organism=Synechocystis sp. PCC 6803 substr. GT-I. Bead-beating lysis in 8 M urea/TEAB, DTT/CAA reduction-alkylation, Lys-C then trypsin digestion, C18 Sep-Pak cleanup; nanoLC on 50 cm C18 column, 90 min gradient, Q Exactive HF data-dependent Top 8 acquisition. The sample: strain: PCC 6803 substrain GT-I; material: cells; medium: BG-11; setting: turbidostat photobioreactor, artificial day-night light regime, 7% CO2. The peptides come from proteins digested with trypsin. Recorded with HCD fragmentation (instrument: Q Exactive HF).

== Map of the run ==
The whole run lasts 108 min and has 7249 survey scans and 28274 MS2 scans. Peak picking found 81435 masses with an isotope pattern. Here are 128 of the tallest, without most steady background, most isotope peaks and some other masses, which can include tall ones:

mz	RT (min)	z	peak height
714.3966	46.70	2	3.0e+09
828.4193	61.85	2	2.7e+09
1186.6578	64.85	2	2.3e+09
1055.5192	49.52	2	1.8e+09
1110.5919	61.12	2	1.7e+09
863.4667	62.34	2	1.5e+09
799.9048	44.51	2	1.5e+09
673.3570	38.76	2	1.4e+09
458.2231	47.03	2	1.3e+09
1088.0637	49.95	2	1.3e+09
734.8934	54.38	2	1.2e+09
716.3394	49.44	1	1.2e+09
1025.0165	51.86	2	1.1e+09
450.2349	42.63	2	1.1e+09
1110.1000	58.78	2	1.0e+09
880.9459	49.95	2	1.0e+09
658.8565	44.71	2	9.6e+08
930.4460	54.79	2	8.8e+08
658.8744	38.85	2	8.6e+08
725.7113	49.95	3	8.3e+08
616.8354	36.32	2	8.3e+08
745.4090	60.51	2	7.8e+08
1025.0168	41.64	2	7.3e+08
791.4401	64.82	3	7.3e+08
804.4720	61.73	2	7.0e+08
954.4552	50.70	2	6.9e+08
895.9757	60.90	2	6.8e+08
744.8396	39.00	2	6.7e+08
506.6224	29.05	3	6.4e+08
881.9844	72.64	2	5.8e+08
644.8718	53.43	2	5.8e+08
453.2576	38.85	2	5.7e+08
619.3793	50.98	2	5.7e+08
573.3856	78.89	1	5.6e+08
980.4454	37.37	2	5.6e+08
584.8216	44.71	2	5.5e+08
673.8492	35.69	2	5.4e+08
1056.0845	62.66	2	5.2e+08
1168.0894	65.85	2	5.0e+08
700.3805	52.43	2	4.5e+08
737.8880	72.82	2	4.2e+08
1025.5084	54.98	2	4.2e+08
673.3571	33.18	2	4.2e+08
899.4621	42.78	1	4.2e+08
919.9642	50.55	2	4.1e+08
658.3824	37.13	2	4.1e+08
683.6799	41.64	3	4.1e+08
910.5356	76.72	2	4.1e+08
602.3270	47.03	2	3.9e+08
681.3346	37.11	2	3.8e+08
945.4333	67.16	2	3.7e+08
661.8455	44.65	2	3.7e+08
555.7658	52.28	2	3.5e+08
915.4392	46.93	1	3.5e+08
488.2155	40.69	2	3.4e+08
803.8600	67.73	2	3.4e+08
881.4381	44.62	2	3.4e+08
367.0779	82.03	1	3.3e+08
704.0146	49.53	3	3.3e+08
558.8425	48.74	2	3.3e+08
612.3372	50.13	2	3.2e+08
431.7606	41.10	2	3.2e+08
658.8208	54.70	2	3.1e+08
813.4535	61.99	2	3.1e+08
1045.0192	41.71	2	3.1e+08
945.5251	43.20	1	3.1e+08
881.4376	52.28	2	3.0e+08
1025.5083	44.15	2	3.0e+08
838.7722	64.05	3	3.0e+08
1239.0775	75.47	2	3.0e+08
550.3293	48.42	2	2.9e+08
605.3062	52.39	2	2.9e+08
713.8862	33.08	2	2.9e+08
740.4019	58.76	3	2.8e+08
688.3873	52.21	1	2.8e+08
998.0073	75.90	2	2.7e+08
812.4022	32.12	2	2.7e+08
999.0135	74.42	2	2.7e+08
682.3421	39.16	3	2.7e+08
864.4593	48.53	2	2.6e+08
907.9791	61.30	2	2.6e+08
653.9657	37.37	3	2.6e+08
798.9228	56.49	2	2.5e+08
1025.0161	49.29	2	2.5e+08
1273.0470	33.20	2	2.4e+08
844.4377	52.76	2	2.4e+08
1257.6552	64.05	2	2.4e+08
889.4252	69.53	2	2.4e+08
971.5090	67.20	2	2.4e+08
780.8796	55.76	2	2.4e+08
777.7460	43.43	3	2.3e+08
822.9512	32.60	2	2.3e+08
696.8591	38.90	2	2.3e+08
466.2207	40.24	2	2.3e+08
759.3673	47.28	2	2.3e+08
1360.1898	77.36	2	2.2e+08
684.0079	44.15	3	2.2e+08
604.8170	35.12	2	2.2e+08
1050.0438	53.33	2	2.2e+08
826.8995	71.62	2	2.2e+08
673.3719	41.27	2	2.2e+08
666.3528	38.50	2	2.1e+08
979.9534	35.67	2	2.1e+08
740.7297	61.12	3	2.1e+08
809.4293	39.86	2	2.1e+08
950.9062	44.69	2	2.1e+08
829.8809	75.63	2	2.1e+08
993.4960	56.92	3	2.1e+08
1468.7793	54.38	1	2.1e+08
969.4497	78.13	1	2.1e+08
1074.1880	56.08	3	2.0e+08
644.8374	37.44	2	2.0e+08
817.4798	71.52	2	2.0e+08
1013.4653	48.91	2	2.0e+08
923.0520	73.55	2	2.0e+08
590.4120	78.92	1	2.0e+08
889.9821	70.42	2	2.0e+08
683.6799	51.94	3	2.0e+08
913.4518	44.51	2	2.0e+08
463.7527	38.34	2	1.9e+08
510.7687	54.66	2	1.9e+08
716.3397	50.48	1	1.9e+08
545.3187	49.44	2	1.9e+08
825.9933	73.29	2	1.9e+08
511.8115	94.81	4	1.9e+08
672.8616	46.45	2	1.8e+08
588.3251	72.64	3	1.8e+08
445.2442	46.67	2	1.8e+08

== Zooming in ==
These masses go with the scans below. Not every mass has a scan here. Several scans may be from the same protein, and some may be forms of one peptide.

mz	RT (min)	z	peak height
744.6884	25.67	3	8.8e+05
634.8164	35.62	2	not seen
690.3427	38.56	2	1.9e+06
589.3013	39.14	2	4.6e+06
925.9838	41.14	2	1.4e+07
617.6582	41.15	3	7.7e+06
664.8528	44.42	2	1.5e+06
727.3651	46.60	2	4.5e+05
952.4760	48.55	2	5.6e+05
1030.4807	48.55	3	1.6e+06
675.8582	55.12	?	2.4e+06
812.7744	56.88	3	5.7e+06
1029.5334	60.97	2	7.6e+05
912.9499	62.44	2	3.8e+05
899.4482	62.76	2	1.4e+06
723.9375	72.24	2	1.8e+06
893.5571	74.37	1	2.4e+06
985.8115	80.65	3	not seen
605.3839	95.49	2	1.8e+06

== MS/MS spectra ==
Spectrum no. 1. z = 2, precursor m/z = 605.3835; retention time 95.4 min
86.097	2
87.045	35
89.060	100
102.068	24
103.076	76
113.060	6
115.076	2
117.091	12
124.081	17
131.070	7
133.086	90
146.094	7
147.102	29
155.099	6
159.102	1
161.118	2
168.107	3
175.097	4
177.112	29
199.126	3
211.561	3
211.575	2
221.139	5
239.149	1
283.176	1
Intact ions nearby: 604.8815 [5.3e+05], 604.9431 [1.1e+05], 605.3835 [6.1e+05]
Peptide matches: no reliable match

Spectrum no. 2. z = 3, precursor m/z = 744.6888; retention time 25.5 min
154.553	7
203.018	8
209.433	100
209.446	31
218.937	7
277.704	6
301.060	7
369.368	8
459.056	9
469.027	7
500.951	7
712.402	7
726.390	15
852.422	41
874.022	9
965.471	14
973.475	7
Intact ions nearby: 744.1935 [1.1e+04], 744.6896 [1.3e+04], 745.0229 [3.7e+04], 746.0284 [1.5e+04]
Peptide matches:
1. STNPEPSPEIESHTPAPASQR, low
From: Cation or drug efflux system protein (slr2131, P73998), if the peptide is right
Peak labels:
m/z 726.390: y7
m/z 852.422: y16++
m/z 965.471: y18++

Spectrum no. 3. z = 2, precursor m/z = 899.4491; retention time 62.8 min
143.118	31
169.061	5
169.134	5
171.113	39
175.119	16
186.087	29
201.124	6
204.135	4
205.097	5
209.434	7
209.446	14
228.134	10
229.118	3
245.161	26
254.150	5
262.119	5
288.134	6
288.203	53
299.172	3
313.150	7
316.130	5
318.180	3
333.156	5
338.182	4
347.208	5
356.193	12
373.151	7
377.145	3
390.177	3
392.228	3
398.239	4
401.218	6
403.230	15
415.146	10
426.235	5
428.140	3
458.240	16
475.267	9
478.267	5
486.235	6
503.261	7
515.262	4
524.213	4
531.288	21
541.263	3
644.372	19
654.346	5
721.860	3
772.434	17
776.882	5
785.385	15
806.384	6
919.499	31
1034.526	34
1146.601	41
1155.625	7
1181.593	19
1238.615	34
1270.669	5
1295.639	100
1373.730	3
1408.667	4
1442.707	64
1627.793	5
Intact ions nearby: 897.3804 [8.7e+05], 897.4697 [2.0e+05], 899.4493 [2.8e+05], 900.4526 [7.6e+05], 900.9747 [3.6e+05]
Peptide matches:
1. GLGQFGGFDFQLQDLR, high
From: Cation or drug efflux system protein (slr2131, P73998)
Peak labels:
m/z 175.119: y1
m/z 288.203: y2
m/z 403.230: y3
m/z 531.288: y4
m/z 644.372: y5
m/z 772.434: y6
m/z 919.499: y7
m/z 1034.526: y8
m/z 1181.593: y9
m/z 1238.615: y10
m/z 1295.639: y11
m/z 1442.707: y12
m/z 721.860: y12++
m/z 1627.793: y14
m/z 171.113: b2
m/z 228.134: b3
m/z 356.193: b4
m/z 503.261: b5
m/z 776.882: y13-H2O++
m/z 338.182: b4-H2O
m/z 486.235: b5-NH3
m/z 143.118: a2
m/z 475.267: a5
m/z 186.087: int(GQ)
m/z 201.124: int(DL-CO)
m/z 205.097: int(FG)
m/z 229.118: int(DL)
m/z 262.119: int(FGG)
m/z 299.172: int(LGQ)
m/z 333.156: int(GQF)
m/z 377.145: int(GGFD)
m/z 390.177: int(GQFG)

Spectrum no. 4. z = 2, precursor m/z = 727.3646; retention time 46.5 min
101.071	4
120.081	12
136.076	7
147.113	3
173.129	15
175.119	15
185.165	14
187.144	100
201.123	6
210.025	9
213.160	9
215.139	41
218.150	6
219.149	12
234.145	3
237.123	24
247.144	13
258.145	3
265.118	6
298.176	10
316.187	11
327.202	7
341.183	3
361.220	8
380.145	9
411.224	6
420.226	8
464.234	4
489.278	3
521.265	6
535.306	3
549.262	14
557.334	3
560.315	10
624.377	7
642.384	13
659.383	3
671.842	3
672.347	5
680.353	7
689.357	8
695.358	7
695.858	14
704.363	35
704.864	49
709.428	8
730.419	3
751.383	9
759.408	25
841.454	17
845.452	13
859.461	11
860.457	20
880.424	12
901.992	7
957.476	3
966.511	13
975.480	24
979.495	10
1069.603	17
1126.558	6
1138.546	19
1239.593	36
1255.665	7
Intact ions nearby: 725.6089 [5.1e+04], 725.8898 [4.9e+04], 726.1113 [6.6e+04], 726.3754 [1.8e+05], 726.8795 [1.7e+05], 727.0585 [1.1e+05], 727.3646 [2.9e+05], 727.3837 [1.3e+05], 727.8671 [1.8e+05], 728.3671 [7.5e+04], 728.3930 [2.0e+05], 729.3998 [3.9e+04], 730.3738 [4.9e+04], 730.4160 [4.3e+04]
Peptide matches:
1. TITYDTPLEAMAK, high
From: Sll0069 protein (sll0069, Q55137)
Peak labels:
m/z 147.113: y1
m/z 218.150: y2
m/z 420.226: y4
m/z 759.408: y7
m/z 860.457: y8
m/z 975.480: y9
m/z 1138.546: y10
m/z 1239.593: y11
m/z 215.139: b2
m/z 316.187: b3
m/z 201.123: y2-NH3
m/z 957.476: y9-H2O
m/z 298.176: b3-H2O
m/z 187.144: a2
m/z 237.123: int(TY-CO)
m/z 265.118: int(TY)
m/z 380.145: int(TYD)
m/z 411.224: int(PLEA)
m/z 136.076: Imm-Y

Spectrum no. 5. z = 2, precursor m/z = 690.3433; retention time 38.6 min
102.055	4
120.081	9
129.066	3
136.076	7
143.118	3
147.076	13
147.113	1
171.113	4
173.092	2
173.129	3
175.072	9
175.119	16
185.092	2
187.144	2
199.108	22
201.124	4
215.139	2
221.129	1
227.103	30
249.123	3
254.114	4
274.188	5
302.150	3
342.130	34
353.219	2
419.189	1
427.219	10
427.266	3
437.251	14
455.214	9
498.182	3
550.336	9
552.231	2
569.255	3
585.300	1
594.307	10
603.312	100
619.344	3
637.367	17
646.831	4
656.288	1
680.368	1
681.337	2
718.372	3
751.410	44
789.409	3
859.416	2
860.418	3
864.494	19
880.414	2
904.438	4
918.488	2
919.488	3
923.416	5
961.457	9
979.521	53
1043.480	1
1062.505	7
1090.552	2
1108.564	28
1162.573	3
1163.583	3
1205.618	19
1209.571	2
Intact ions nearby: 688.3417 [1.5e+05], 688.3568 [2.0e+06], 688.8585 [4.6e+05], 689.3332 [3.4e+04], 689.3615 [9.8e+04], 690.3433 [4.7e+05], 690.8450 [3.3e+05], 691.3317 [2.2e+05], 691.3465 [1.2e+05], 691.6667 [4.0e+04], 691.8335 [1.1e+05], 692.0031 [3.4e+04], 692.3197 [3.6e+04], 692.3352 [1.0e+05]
Peptide matches:
1. SSPEDINSLYVR, high
From: Cation or drug efflux system protein (slr2131, P73998)
Peak labels:
m/z 175.119: y1
m/z 274.188: y2
m/z 437.251: y3
m/z 550.336: y4
m/z 637.367: y5
m/z 751.410: y6
m/z 864.494: y7
m/z 979.521: y8
m/z 1108.564: y9
m/z 1205.618: y10
m/z 603.312: y10++
m/z 646.831: y11++
m/z 175.072: b2
m/z 1090.552: y9-H2O
m/z 594.307: y10-H2O++
m/z 254.114: b3-H2O
m/z 498.182: b5-H2O
m/z 147.076: a2
m/z 681.337: precursor-H2O++
m/z 173.129: int(SL-CO)
m/z 185.092: int(SP)
m/z 199.108: int(PE-CO)
m/z 201.124: int(SL)
m/z 227.103: int(PE)
m/z 342.130: int(PED)
m/z 455.214: int(PEDI)
m/z 569.255: int(PEDIN)
m/z 656.288: int(PEDINS)
m/z 102.055: Imm-E
m/z 136.076: Imm-Y

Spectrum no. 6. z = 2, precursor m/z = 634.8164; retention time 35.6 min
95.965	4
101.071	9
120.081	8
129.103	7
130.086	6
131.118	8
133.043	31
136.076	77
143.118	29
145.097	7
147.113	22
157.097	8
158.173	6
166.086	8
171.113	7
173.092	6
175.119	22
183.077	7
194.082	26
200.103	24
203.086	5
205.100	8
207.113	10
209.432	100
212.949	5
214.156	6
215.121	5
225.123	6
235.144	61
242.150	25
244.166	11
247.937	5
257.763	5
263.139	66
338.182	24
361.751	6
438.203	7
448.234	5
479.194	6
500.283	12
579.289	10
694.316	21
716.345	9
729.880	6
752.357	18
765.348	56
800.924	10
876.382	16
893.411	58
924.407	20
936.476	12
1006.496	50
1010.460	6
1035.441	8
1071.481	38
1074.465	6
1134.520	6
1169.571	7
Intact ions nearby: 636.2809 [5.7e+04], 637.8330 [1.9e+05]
Peptide matches:
1. VYLQADEQFR, high
From: Cation or drug efflux system protein (slr2131, P73998)
Peak labels:
m/z 175.119: y1
m/z 579.289: y4
m/z 694.316: y5
m/z 765.348: y6
m/z 893.411: y7
m/z 1006.496: y8
m/z 263.139: b2
m/z 876.382: y7-NH3
m/z 438.203: y7-H2O++
m/z 235.144: a2
m/z 200.103: int(QA)
m/z 214.156: int(LQ-CO)
m/z 242.150: int(LQ)
m/z 101.071: Imm-Q
m/z 120.081: Imm-F
m/z 136.076: Imm-Y

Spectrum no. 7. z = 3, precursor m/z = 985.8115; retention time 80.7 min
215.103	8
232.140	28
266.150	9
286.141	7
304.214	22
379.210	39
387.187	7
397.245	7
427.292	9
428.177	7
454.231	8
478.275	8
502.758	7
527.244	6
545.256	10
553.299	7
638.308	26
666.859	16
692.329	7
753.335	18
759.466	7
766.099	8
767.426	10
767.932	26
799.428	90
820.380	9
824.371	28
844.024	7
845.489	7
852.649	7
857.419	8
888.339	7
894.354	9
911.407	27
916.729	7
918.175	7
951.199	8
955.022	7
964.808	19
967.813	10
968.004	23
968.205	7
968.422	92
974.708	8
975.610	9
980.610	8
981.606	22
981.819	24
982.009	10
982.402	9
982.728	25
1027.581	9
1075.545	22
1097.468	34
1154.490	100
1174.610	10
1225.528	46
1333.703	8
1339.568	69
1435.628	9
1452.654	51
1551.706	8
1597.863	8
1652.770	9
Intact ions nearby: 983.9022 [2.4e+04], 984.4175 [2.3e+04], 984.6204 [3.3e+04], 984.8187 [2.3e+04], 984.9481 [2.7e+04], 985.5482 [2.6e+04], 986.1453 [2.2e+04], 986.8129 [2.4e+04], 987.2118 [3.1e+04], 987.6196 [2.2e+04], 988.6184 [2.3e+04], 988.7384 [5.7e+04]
Peptide matches:
1. VDATSAFGAIAAVETVINAGEGSADC[+57.0215]VFGR, high
From: Sll0148 protein (sll0148, P74453)
Peak labels:
m/z 232.140: y2
m/z 379.210: y3
m/z 478.275: y4
m/z 638.308: y5
m/z 753.335: y6
m/z 824.371: y7
m/z 911.407: y8
m/z 968.422: y9
m/z 1097.468: y10
m/z 1154.490: y11
m/z 1225.528: y12
m/z 1339.568: y13
m/z 1452.654: y14
m/z 1652.770: y16
m/z 215.103: b2
m/z 286.141: b3
m/z 387.187: b4
m/z 545.256: b6
m/z 692.329: b7
m/z 820.380: b9
m/z 1075.545: b12
m/z 1174.610: b13
m/z 1435.628: y14-NH3
m/z 527.244: b6-H2O

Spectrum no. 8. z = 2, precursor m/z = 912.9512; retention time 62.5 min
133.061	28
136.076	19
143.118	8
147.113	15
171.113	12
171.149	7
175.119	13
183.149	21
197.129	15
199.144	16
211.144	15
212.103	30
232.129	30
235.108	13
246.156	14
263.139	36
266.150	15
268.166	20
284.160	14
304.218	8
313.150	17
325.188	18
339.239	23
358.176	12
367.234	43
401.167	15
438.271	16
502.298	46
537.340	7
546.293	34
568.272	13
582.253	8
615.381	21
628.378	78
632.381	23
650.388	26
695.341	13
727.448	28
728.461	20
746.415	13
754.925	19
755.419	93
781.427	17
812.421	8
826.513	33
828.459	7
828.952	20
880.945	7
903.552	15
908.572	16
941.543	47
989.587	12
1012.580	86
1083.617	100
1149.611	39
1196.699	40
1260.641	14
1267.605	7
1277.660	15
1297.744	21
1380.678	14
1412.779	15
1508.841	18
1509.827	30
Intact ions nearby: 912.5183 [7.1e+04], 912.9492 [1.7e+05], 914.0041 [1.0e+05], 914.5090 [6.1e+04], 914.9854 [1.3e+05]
Peptide matches:
1. DGIDFQC[+57.0215]NFLLGGQIK, fairly high
From: Sll0069 protein (sll0069, Q55137)
Peak labels:
m/z 147.113: y1
m/z 502.298: y5
m/z 615.381: y6
m/z 728.461: y7
m/z 438.271: y8++
m/z 989.587: y9
m/z 1149.611: y10
m/z 1277.660: y11
m/z 401.167: b4
m/z 1260.641: y11-NH3

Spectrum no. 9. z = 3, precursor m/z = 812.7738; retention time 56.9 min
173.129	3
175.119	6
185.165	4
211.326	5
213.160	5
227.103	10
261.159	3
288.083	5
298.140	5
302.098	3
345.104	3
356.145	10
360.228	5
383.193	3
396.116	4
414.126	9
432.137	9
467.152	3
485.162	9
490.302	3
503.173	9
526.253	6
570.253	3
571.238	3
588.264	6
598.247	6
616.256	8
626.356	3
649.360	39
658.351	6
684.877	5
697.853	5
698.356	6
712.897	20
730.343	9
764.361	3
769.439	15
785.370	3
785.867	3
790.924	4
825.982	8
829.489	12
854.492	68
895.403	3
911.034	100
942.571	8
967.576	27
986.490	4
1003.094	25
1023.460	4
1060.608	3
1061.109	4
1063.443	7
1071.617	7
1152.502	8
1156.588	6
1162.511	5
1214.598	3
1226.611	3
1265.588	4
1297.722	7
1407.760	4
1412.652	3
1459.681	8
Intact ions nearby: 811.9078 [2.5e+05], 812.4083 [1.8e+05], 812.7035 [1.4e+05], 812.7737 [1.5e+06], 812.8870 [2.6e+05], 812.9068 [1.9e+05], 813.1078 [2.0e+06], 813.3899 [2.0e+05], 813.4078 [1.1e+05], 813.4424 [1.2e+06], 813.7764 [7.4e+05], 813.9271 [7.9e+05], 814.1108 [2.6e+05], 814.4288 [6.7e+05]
Peptide matches:
1. SGGN[+0.9840]DAIIGIIPSASREPLLIGER, fairly high
From: Cyanophycinase (cphB, P73832)
Peak labels:
m/z 175.119: y1
m/z 712.897: y13++
m/z 769.439: y14++
m/z 825.982: y15++
m/z 854.492: y16++
m/z 911.034: y17++
m/z 967.576: y18++
m/z 1003.094: y19++
m/z 1060.608: y20++
m/z 432.137: b5
m/z 503.173: b6
m/z 616.256: b7
m/z 1407.760: y13-NH3
m/z 414.126: b5-H2O
m/z 485.162: b6-H2O
m/z 598.247: b7-H2O
m/z 588.264: a7
m/z 227.103: int(EP)
m/z 288.083: int(GN[+0.9840]D)
m/z 302.098: int(N[+0.9840]DA)
m/z 345.104: int(GGN[+0.9840]D)
m/z 1061.109: y20++ isotope

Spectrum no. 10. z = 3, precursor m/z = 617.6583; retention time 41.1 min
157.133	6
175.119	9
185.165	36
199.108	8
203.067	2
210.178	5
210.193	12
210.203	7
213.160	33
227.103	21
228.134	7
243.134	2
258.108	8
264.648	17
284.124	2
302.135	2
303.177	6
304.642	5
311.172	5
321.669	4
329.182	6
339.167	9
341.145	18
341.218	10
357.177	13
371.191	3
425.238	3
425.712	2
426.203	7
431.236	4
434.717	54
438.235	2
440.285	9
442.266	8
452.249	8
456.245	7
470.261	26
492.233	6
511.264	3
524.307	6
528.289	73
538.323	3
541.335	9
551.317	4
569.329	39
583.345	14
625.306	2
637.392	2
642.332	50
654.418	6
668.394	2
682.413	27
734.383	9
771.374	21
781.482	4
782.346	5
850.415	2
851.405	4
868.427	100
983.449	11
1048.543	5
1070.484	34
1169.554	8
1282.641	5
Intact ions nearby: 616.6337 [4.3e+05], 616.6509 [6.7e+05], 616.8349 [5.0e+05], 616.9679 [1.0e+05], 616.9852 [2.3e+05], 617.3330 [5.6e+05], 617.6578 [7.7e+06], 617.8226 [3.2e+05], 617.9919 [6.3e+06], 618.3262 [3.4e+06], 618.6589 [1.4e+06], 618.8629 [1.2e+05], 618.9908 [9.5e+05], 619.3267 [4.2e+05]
Peptide matches:
1. VLEGAVLVSDPENPQQR, high
From: Sll1892 protein (sll1892, P74107)
Peak labels:
m/z 175.119: y1
m/z 303.177: y2
m/z 431.236: y3
m/z 528.289: y4
m/z 264.648: y4++
m/z 642.332: y5
m/z 321.669: y5++
m/z 771.374: y6
m/z 868.427: y7
m/z 434.717: y7++
m/z 983.449: y8
m/z 492.233: y8++
m/z 1070.484: y9
m/z 1169.554: y10
m/z 1282.641: y11
m/z 213.160: b2
m/z 470.261: b5
m/z 569.329: b6
m/z 682.413: b7
m/z 781.482: b8
m/z 511.264: y4-NH3
m/z 625.306: y5-NH3
m/z 850.415: y7-H2O
m/z 851.405: y7-NH3
m/z 425.712: y7-H2O++
m/z 426.203: y7-NH3++
m/z 452.249: b5-H2O
m/z 551.317: b6-H2O
m/z 185.165: a2
m/z 442.266: a5
m/z 541.335: a6
m/z 654.418: a7
m/z 199.108: int(PE-CO)
m/z 203.067: int(SD)
m/z 227.103: int(PE)
m/z 228.134: int(GAV)
m/z 243.134: int(LE)
m/z 258.108: int(EGA)
m/z 284.124: int(VSD-H2O)
m/z 302.135: int(VSD)
m/z 341.145: int(PEN)
m/z 341.218: int(GAVL)
m/z 357.177: int(EGAV)
m/z 371.191: int(LEGA)

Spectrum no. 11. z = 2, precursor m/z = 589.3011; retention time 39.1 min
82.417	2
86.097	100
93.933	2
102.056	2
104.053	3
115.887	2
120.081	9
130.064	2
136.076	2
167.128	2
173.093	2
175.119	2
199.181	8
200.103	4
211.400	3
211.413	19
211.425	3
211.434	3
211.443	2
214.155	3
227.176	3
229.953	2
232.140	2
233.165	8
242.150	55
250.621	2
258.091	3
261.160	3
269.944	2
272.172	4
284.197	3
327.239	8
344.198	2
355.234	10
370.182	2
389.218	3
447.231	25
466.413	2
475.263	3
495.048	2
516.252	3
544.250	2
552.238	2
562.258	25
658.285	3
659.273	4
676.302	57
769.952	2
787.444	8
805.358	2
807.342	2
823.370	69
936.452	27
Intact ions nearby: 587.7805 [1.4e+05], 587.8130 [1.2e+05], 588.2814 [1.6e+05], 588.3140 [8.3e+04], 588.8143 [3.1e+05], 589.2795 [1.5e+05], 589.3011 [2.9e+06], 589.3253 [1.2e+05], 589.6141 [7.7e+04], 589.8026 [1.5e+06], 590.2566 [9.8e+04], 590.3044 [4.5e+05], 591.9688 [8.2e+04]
Peptide matches:
1. AGILFNN[+0.9840]GASGR, high
From: Sll1892 protein (sll1892, P74107)
Peak labels:
m/z 175.119: y1
m/z 232.140: y2
m/z 447.231: y5
m/z 562.258: y6
m/z 676.302: y7
m/z 823.370: y8
m/z 936.452: y9
m/z 242.150: b3
m/z 355.234: b4
m/z 544.250: y6-H2O
m/z 658.285: y7-H2O
m/z 659.273: y7-NH3
m/z 805.358: y8-H2O
m/z 214.155: a3
m/z 327.239: a4
m/z 199.181: int(IL-CO)
m/z 227.176: int(IL)
m/z 233.165: int(LF-CO)
m/z 261.160: int(LF)
m/z 284.197: int(GIL)
m/z 86.097: Imm-L/I
m/z 120.081: Imm-F

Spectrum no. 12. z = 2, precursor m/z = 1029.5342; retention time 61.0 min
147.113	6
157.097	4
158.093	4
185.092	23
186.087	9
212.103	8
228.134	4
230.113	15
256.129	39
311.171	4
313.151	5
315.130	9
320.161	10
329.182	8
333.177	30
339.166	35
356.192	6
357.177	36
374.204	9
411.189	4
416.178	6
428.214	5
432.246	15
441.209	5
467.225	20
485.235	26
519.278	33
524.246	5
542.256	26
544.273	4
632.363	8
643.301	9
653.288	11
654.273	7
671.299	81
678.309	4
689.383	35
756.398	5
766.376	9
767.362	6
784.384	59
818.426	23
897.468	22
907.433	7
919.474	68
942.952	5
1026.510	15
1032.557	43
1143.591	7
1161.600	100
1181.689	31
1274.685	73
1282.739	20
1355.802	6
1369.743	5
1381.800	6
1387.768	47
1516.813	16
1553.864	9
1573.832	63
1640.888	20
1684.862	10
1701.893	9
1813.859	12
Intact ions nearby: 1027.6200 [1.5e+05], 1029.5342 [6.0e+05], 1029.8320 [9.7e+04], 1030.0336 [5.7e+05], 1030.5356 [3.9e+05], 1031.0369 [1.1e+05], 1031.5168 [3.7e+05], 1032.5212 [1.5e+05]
Peptide matches:
1. [+26.0157]-TGATQGELIEITEGLSVGEK, low
From: Slr0793 protein (slr0793, Q55934), if the peptide is right
Peak labels:
m/z 147.113: y1
m/z 333.177: y3
m/z 432.246: y4
m/z 519.278: y5
m/z 632.363: y6
m/z 689.383: y7
m/z 818.426: y8
m/z 919.474: y9
m/z 1032.557: y10
m/z 1161.600: y11
m/z 1274.685: y12
m/z 1387.768: y13
m/z 1516.813: y14
m/z 1573.832: y15
m/z 1701.893: y16
m/z 185.092: b2
m/z 256.129: b3
m/z 357.177: b4
m/z 485.235: b5
m/z 542.256: b6
m/z 671.299: b7
m/z 784.384: b8
m/z 897.468: b9
m/z 1026.510: b10
m/z 1143.591: y11-H2O
m/z 1684.862: y16-NH3
m/z 339.166: b4-H2O
m/z 467.225: b5-H2O
m/z 524.246: b6-H2O
m/z 653.288: b7-H2O
m/z 654.273: b7-NH3
m/z 766.376: b8-H2O
m/z 767.362: b8-NH3
m/z 157.097: a2
m/z 228.134: a3
m/z 329.182: a4
m/z 643.301: a7
m/z 158.093: int(QG-CO)
m/z 186.087: int(QG)
m/z 212.103: int(TQ-H2O)
m/z 230.113: int(TQ)
m/z 315.130: int(QGE)
m/z 416.178: int(TQGE)
m/z 428.214: int(QGEL)

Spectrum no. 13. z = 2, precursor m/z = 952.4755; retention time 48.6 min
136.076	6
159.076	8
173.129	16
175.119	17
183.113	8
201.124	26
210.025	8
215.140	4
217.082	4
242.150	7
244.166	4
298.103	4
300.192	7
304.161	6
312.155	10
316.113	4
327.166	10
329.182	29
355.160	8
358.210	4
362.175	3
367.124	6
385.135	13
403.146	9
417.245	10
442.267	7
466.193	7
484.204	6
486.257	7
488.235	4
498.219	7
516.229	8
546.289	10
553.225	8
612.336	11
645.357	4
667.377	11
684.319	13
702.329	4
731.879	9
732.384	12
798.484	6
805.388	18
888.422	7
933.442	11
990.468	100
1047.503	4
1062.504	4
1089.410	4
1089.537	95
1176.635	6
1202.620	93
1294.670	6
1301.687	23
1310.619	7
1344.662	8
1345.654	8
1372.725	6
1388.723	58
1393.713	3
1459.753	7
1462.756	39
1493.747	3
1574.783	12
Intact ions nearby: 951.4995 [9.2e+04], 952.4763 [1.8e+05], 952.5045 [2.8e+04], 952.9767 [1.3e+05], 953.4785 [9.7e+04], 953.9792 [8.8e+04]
Peptide matches:
1. LSEN[+0.9840]ASVIVGQC[+57.0215]VELER, high
From: Sll1892 protein (sll1892, P74107)
Peak labels:
m/z 175.119: y1
m/z 304.161: y2
m/z 417.245: y3
m/z 546.289: y4
m/z 645.357: y5
m/z 805.388: y6
m/z 933.442: y7
m/z 990.468: y8
m/z 1089.537: y9
m/z 1202.620: y10
m/z 1301.687: y11
m/z 1388.723: y12
m/z 1459.753: y13
m/z 1574.783: y14
m/z 201.124: b2
m/z 516.229: b5
m/z 702.329: b7
m/z 183.113: b2-H2O
m/z 312.155: b3-H2O
m/z 498.219: b5-H2O
m/z 684.319: b7-H2O
m/z 173.129: a2
m/z 488.235: a5
m/z 159.076: int(AS)
m/z 217.082: int(SE)
m/z 298.103: int(EN[+0.9840]A-H2O)
m/z 300.192: int(SVI)
m/z 316.113: int(EN[+0.9840]A)
m/z 403.146: int(SEN[+0.9840]A)

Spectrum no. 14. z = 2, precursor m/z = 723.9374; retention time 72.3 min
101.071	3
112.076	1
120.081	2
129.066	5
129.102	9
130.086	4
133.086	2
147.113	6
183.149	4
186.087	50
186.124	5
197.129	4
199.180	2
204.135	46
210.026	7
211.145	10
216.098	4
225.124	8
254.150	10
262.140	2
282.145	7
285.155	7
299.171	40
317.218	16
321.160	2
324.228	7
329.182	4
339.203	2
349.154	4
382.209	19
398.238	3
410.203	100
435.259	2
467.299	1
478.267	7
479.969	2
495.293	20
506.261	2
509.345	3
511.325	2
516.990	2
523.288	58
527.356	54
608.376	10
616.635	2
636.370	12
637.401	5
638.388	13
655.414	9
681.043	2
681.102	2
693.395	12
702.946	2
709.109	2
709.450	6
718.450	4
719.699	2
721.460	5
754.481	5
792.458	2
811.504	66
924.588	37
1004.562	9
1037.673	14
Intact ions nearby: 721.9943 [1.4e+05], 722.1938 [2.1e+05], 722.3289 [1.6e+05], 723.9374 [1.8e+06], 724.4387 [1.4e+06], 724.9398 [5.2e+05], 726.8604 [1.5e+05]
Peptide matches:
1. [-17.0265]-QIGQLLGVQPLIGK, high
From: Sll0499 protein (sll0499, Q55489)
Peak labels:
m/z 147.113: y1
m/z 204.135: y2
m/z 317.218: y3
m/z 527.356: y5
m/z 655.414: y6
m/z 754.481: y7
m/z 811.504: y8
m/z 924.588: y9
m/z 1037.673: y10
m/z 225.124: b2
m/z 282.145: b3
m/z 410.203: b4
m/z 523.288: b5
m/z 636.370: b6
m/z 693.395: b7
m/z 792.458: b8
m/z 129.102: y1-H2O
m/z 130.086: y1-NH3
m/z 186.124: y2-H2O
m/z 638.388: y6-NH3
m/z 506.261: b5-NH3
m/z 197.129: a2
m/z 254.150: a3
m/z 382.209: a4
m/z 495.293: a5
m/z 608.376: a6
m/z 183.149: int(PL-CO)
m/z 186.087: int(GQ)
m/z 211.145: int(PL)
m/z 285.155: int(GVQ)
m/z 299.171: int(IGQ)
m/z 324.228: int(PLI)
m/z 339.203: int(QPL)
m/z 398.238: int(LGVQ)
m/z 101.071: Imm-Q

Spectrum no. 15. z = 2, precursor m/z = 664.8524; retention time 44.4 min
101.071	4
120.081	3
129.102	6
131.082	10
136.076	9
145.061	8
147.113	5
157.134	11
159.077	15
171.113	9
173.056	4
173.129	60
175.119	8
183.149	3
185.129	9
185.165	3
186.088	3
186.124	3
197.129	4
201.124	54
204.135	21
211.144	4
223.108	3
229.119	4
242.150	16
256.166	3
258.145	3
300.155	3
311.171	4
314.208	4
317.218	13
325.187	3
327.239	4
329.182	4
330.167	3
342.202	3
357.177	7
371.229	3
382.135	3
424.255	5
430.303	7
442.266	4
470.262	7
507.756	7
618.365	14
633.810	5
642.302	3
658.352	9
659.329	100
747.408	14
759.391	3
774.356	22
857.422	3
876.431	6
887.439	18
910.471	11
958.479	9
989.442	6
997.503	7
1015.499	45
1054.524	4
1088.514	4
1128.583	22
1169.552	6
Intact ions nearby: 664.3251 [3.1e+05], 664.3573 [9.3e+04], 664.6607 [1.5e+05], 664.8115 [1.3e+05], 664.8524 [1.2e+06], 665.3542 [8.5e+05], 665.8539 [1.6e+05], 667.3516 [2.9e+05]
Peptide matches:
1. TVIGALDPC[+57.0215]LNR, high
From: Sll0148 protein (sll0148, P74453)
Peak labels:
m/z 175.119: y1
m/z 659.329: y5
m/z 774.356: y6
m/z 887.439: y7
m/z 958.479: y8
m/z 1015.499: y9
m/z 1128.583: y10
m/z 201.124: b2
m/z 314.208: b3
m/z 371.229: b4
m/z 442.266: b5
m/z 642.302: y5-NH3
m/z 424.255: b5-H2O
m/z 173.129: a2
m/z 157.134: int(AL-CO)
m/z 171.113: int(IG)
m/z 185.129: int(AL)
m/z 229.119: int(LD)
m/z 242.150: int(IGA)
m/z 300.155: int(ALD)
m/z 357.177: int(GALD)

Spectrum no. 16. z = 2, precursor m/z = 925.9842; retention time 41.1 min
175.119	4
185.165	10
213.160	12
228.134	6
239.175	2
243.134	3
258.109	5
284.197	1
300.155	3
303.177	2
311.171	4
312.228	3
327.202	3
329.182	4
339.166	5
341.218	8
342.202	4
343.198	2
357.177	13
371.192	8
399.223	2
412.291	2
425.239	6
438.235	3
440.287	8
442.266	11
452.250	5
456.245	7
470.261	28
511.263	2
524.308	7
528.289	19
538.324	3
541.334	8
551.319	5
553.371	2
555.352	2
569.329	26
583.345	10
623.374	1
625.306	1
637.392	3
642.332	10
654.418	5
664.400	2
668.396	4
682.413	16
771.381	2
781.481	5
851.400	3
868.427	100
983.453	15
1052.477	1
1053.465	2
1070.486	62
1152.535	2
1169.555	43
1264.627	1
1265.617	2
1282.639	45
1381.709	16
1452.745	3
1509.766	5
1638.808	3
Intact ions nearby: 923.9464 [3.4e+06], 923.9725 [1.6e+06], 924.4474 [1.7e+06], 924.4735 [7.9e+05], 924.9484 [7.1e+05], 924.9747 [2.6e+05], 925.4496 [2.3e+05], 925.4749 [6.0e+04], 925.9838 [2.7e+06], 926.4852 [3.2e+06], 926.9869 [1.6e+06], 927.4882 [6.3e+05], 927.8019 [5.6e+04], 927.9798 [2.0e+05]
The same neutral mass as scan 10, at another charge and at about the same time. Shared peaks include that scan's y4, y5, y6, y7, y8, y9, y10 and y11.
Peptide matches:
1. VLEGAVLVSDPENPQQR, high
From: Sll1892 protein (sll1892, P74107)
Peak labels:
m/z 175.119: y1
m/z 303.177: y2
m/z 528.289: y4
m/z 642.332: y5
m/z 771.381: y6
m/z 868.427: y7
m/z 983.453: y8
m/z 1070.486: y9
m/z 1169.555: y10
m/z 1282.639: y11
m/z 1381.709: y12
m/z 1452.745: y13
m/z 1509.766: y14
m/z 1638.808: y15
m/z 213.160: b2
m/z 342.202: b3
m/z 399.223: b4
m/z 470.261: b5
m/z 569.329: b6
m/z 682.413: b7
m/z 781.481: b8
m/z 511.263: y4-NH3
m/z 625.306: y5-NH3
m/z 851.400: y7-NH3
m/z 1052.477: y9-H2O
m/z 1053.465: y9-NH3
m/z 1152.535: y10-NH3
m/z 1264.627: y11-H2O
m/z 1265.617: y11-NH3
m/z 452.250: b5-H2O
m/z 551.319: b6-H2O
m/z 664.400: b7-H2O
m/z 185.165: a2
m/z 442.266: a5
m/z 541.334: a6
m/z 654.418: a7
m/z 228.134: int(GAV)
m/z 243.134: int(LE)
m/z 258.109: int(EGA)
m/z 284.197: int(AVL)
m/z 300.155: int(LEG)
m/z 312.228: int(VLV)
m/z 341.218: int(GAVL)
m/z 357.177: int(EGAV)
m/z 371.192: int(LEGA)

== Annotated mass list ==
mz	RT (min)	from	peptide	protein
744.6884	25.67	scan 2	STNPEPSPEIESHTPAPASQR (uncertain)	Cation or drug efflux system protein (P73998), if the peptide is right
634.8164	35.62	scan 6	VYLQADEQFR	Cation or drug efflux system protein (P73998)
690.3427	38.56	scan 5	SSPEDINSLYVR	Cation or drug efflux system protein (P73998)
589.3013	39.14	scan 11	AGILFNN[+0.9840]GASGR	Sll1892 protein (P74107)
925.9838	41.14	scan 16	VLEGAVLVSDPENPQQR	Sll1892 protein (P74107)
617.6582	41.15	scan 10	VLEGAVLVSDPENPQQR	Sll1892 protein (P74107)
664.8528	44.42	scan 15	TVIGALDPC[+57.0215]LNR	Sll0148 protein (P74453)
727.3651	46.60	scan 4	TITYDTPLEAMAK	Sll0069 protein (Q55137)
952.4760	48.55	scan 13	LSEN[+0.9840]ASVIVGQC[+57.0215]VELER	Sll1892 protein (P74107)
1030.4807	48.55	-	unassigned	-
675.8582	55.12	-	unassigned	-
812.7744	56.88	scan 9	SGGN[+0.9840]DAIIGIIPSASREPLLIGER	cphB
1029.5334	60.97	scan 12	[+26.0157]-TGATQGELIEITEGLSVGEK (uncertain)	Slr0793 protein (Q55934), if the peptide is right
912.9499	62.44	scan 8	DGIDFQC[+57.0215]NFLLGGQIK	Sll0069 protein (Q55137)
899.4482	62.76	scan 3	GLGQFGGFDFQLQDLR	Cation or drug efflux system protein (P73998)
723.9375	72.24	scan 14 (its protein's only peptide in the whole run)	[-17.0265]-QIGQLLGVQPLIGK	Sll0499 protein (Q55489) (rests on one peptide)
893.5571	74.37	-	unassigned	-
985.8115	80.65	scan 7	VDATSAFGAIAAVETVINAGEGSADC[+57.0215]VFGR	Sll0148 protein (P74453)
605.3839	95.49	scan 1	unassigned	-

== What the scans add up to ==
- Scans 3, 5 and 6: 3 peptides of Cation or drug efflux system protein (slr2131, P73998). These scans cover residues 671-686 and 769-790 of its 1061 residues. Scan 2 may belong here too.
- Scans 4 and 8: 2 peptides of Sll0069 protein (sll0069, Q55137). These scans cover residues 106-121 and 162-174 of its 256 residues.
- Scans 7 and 15: 2 peptides of Sll0148 protein (sll0148, P74453). These scans cover residues 435-464 and 494-505 of its 735 residues.
- Scans 10, 11, 13 and 16: 3 peptides of Sll1892 protein (sll1892, P74107). These scans cover residues 78-106 and 145-161 of its 248 residues.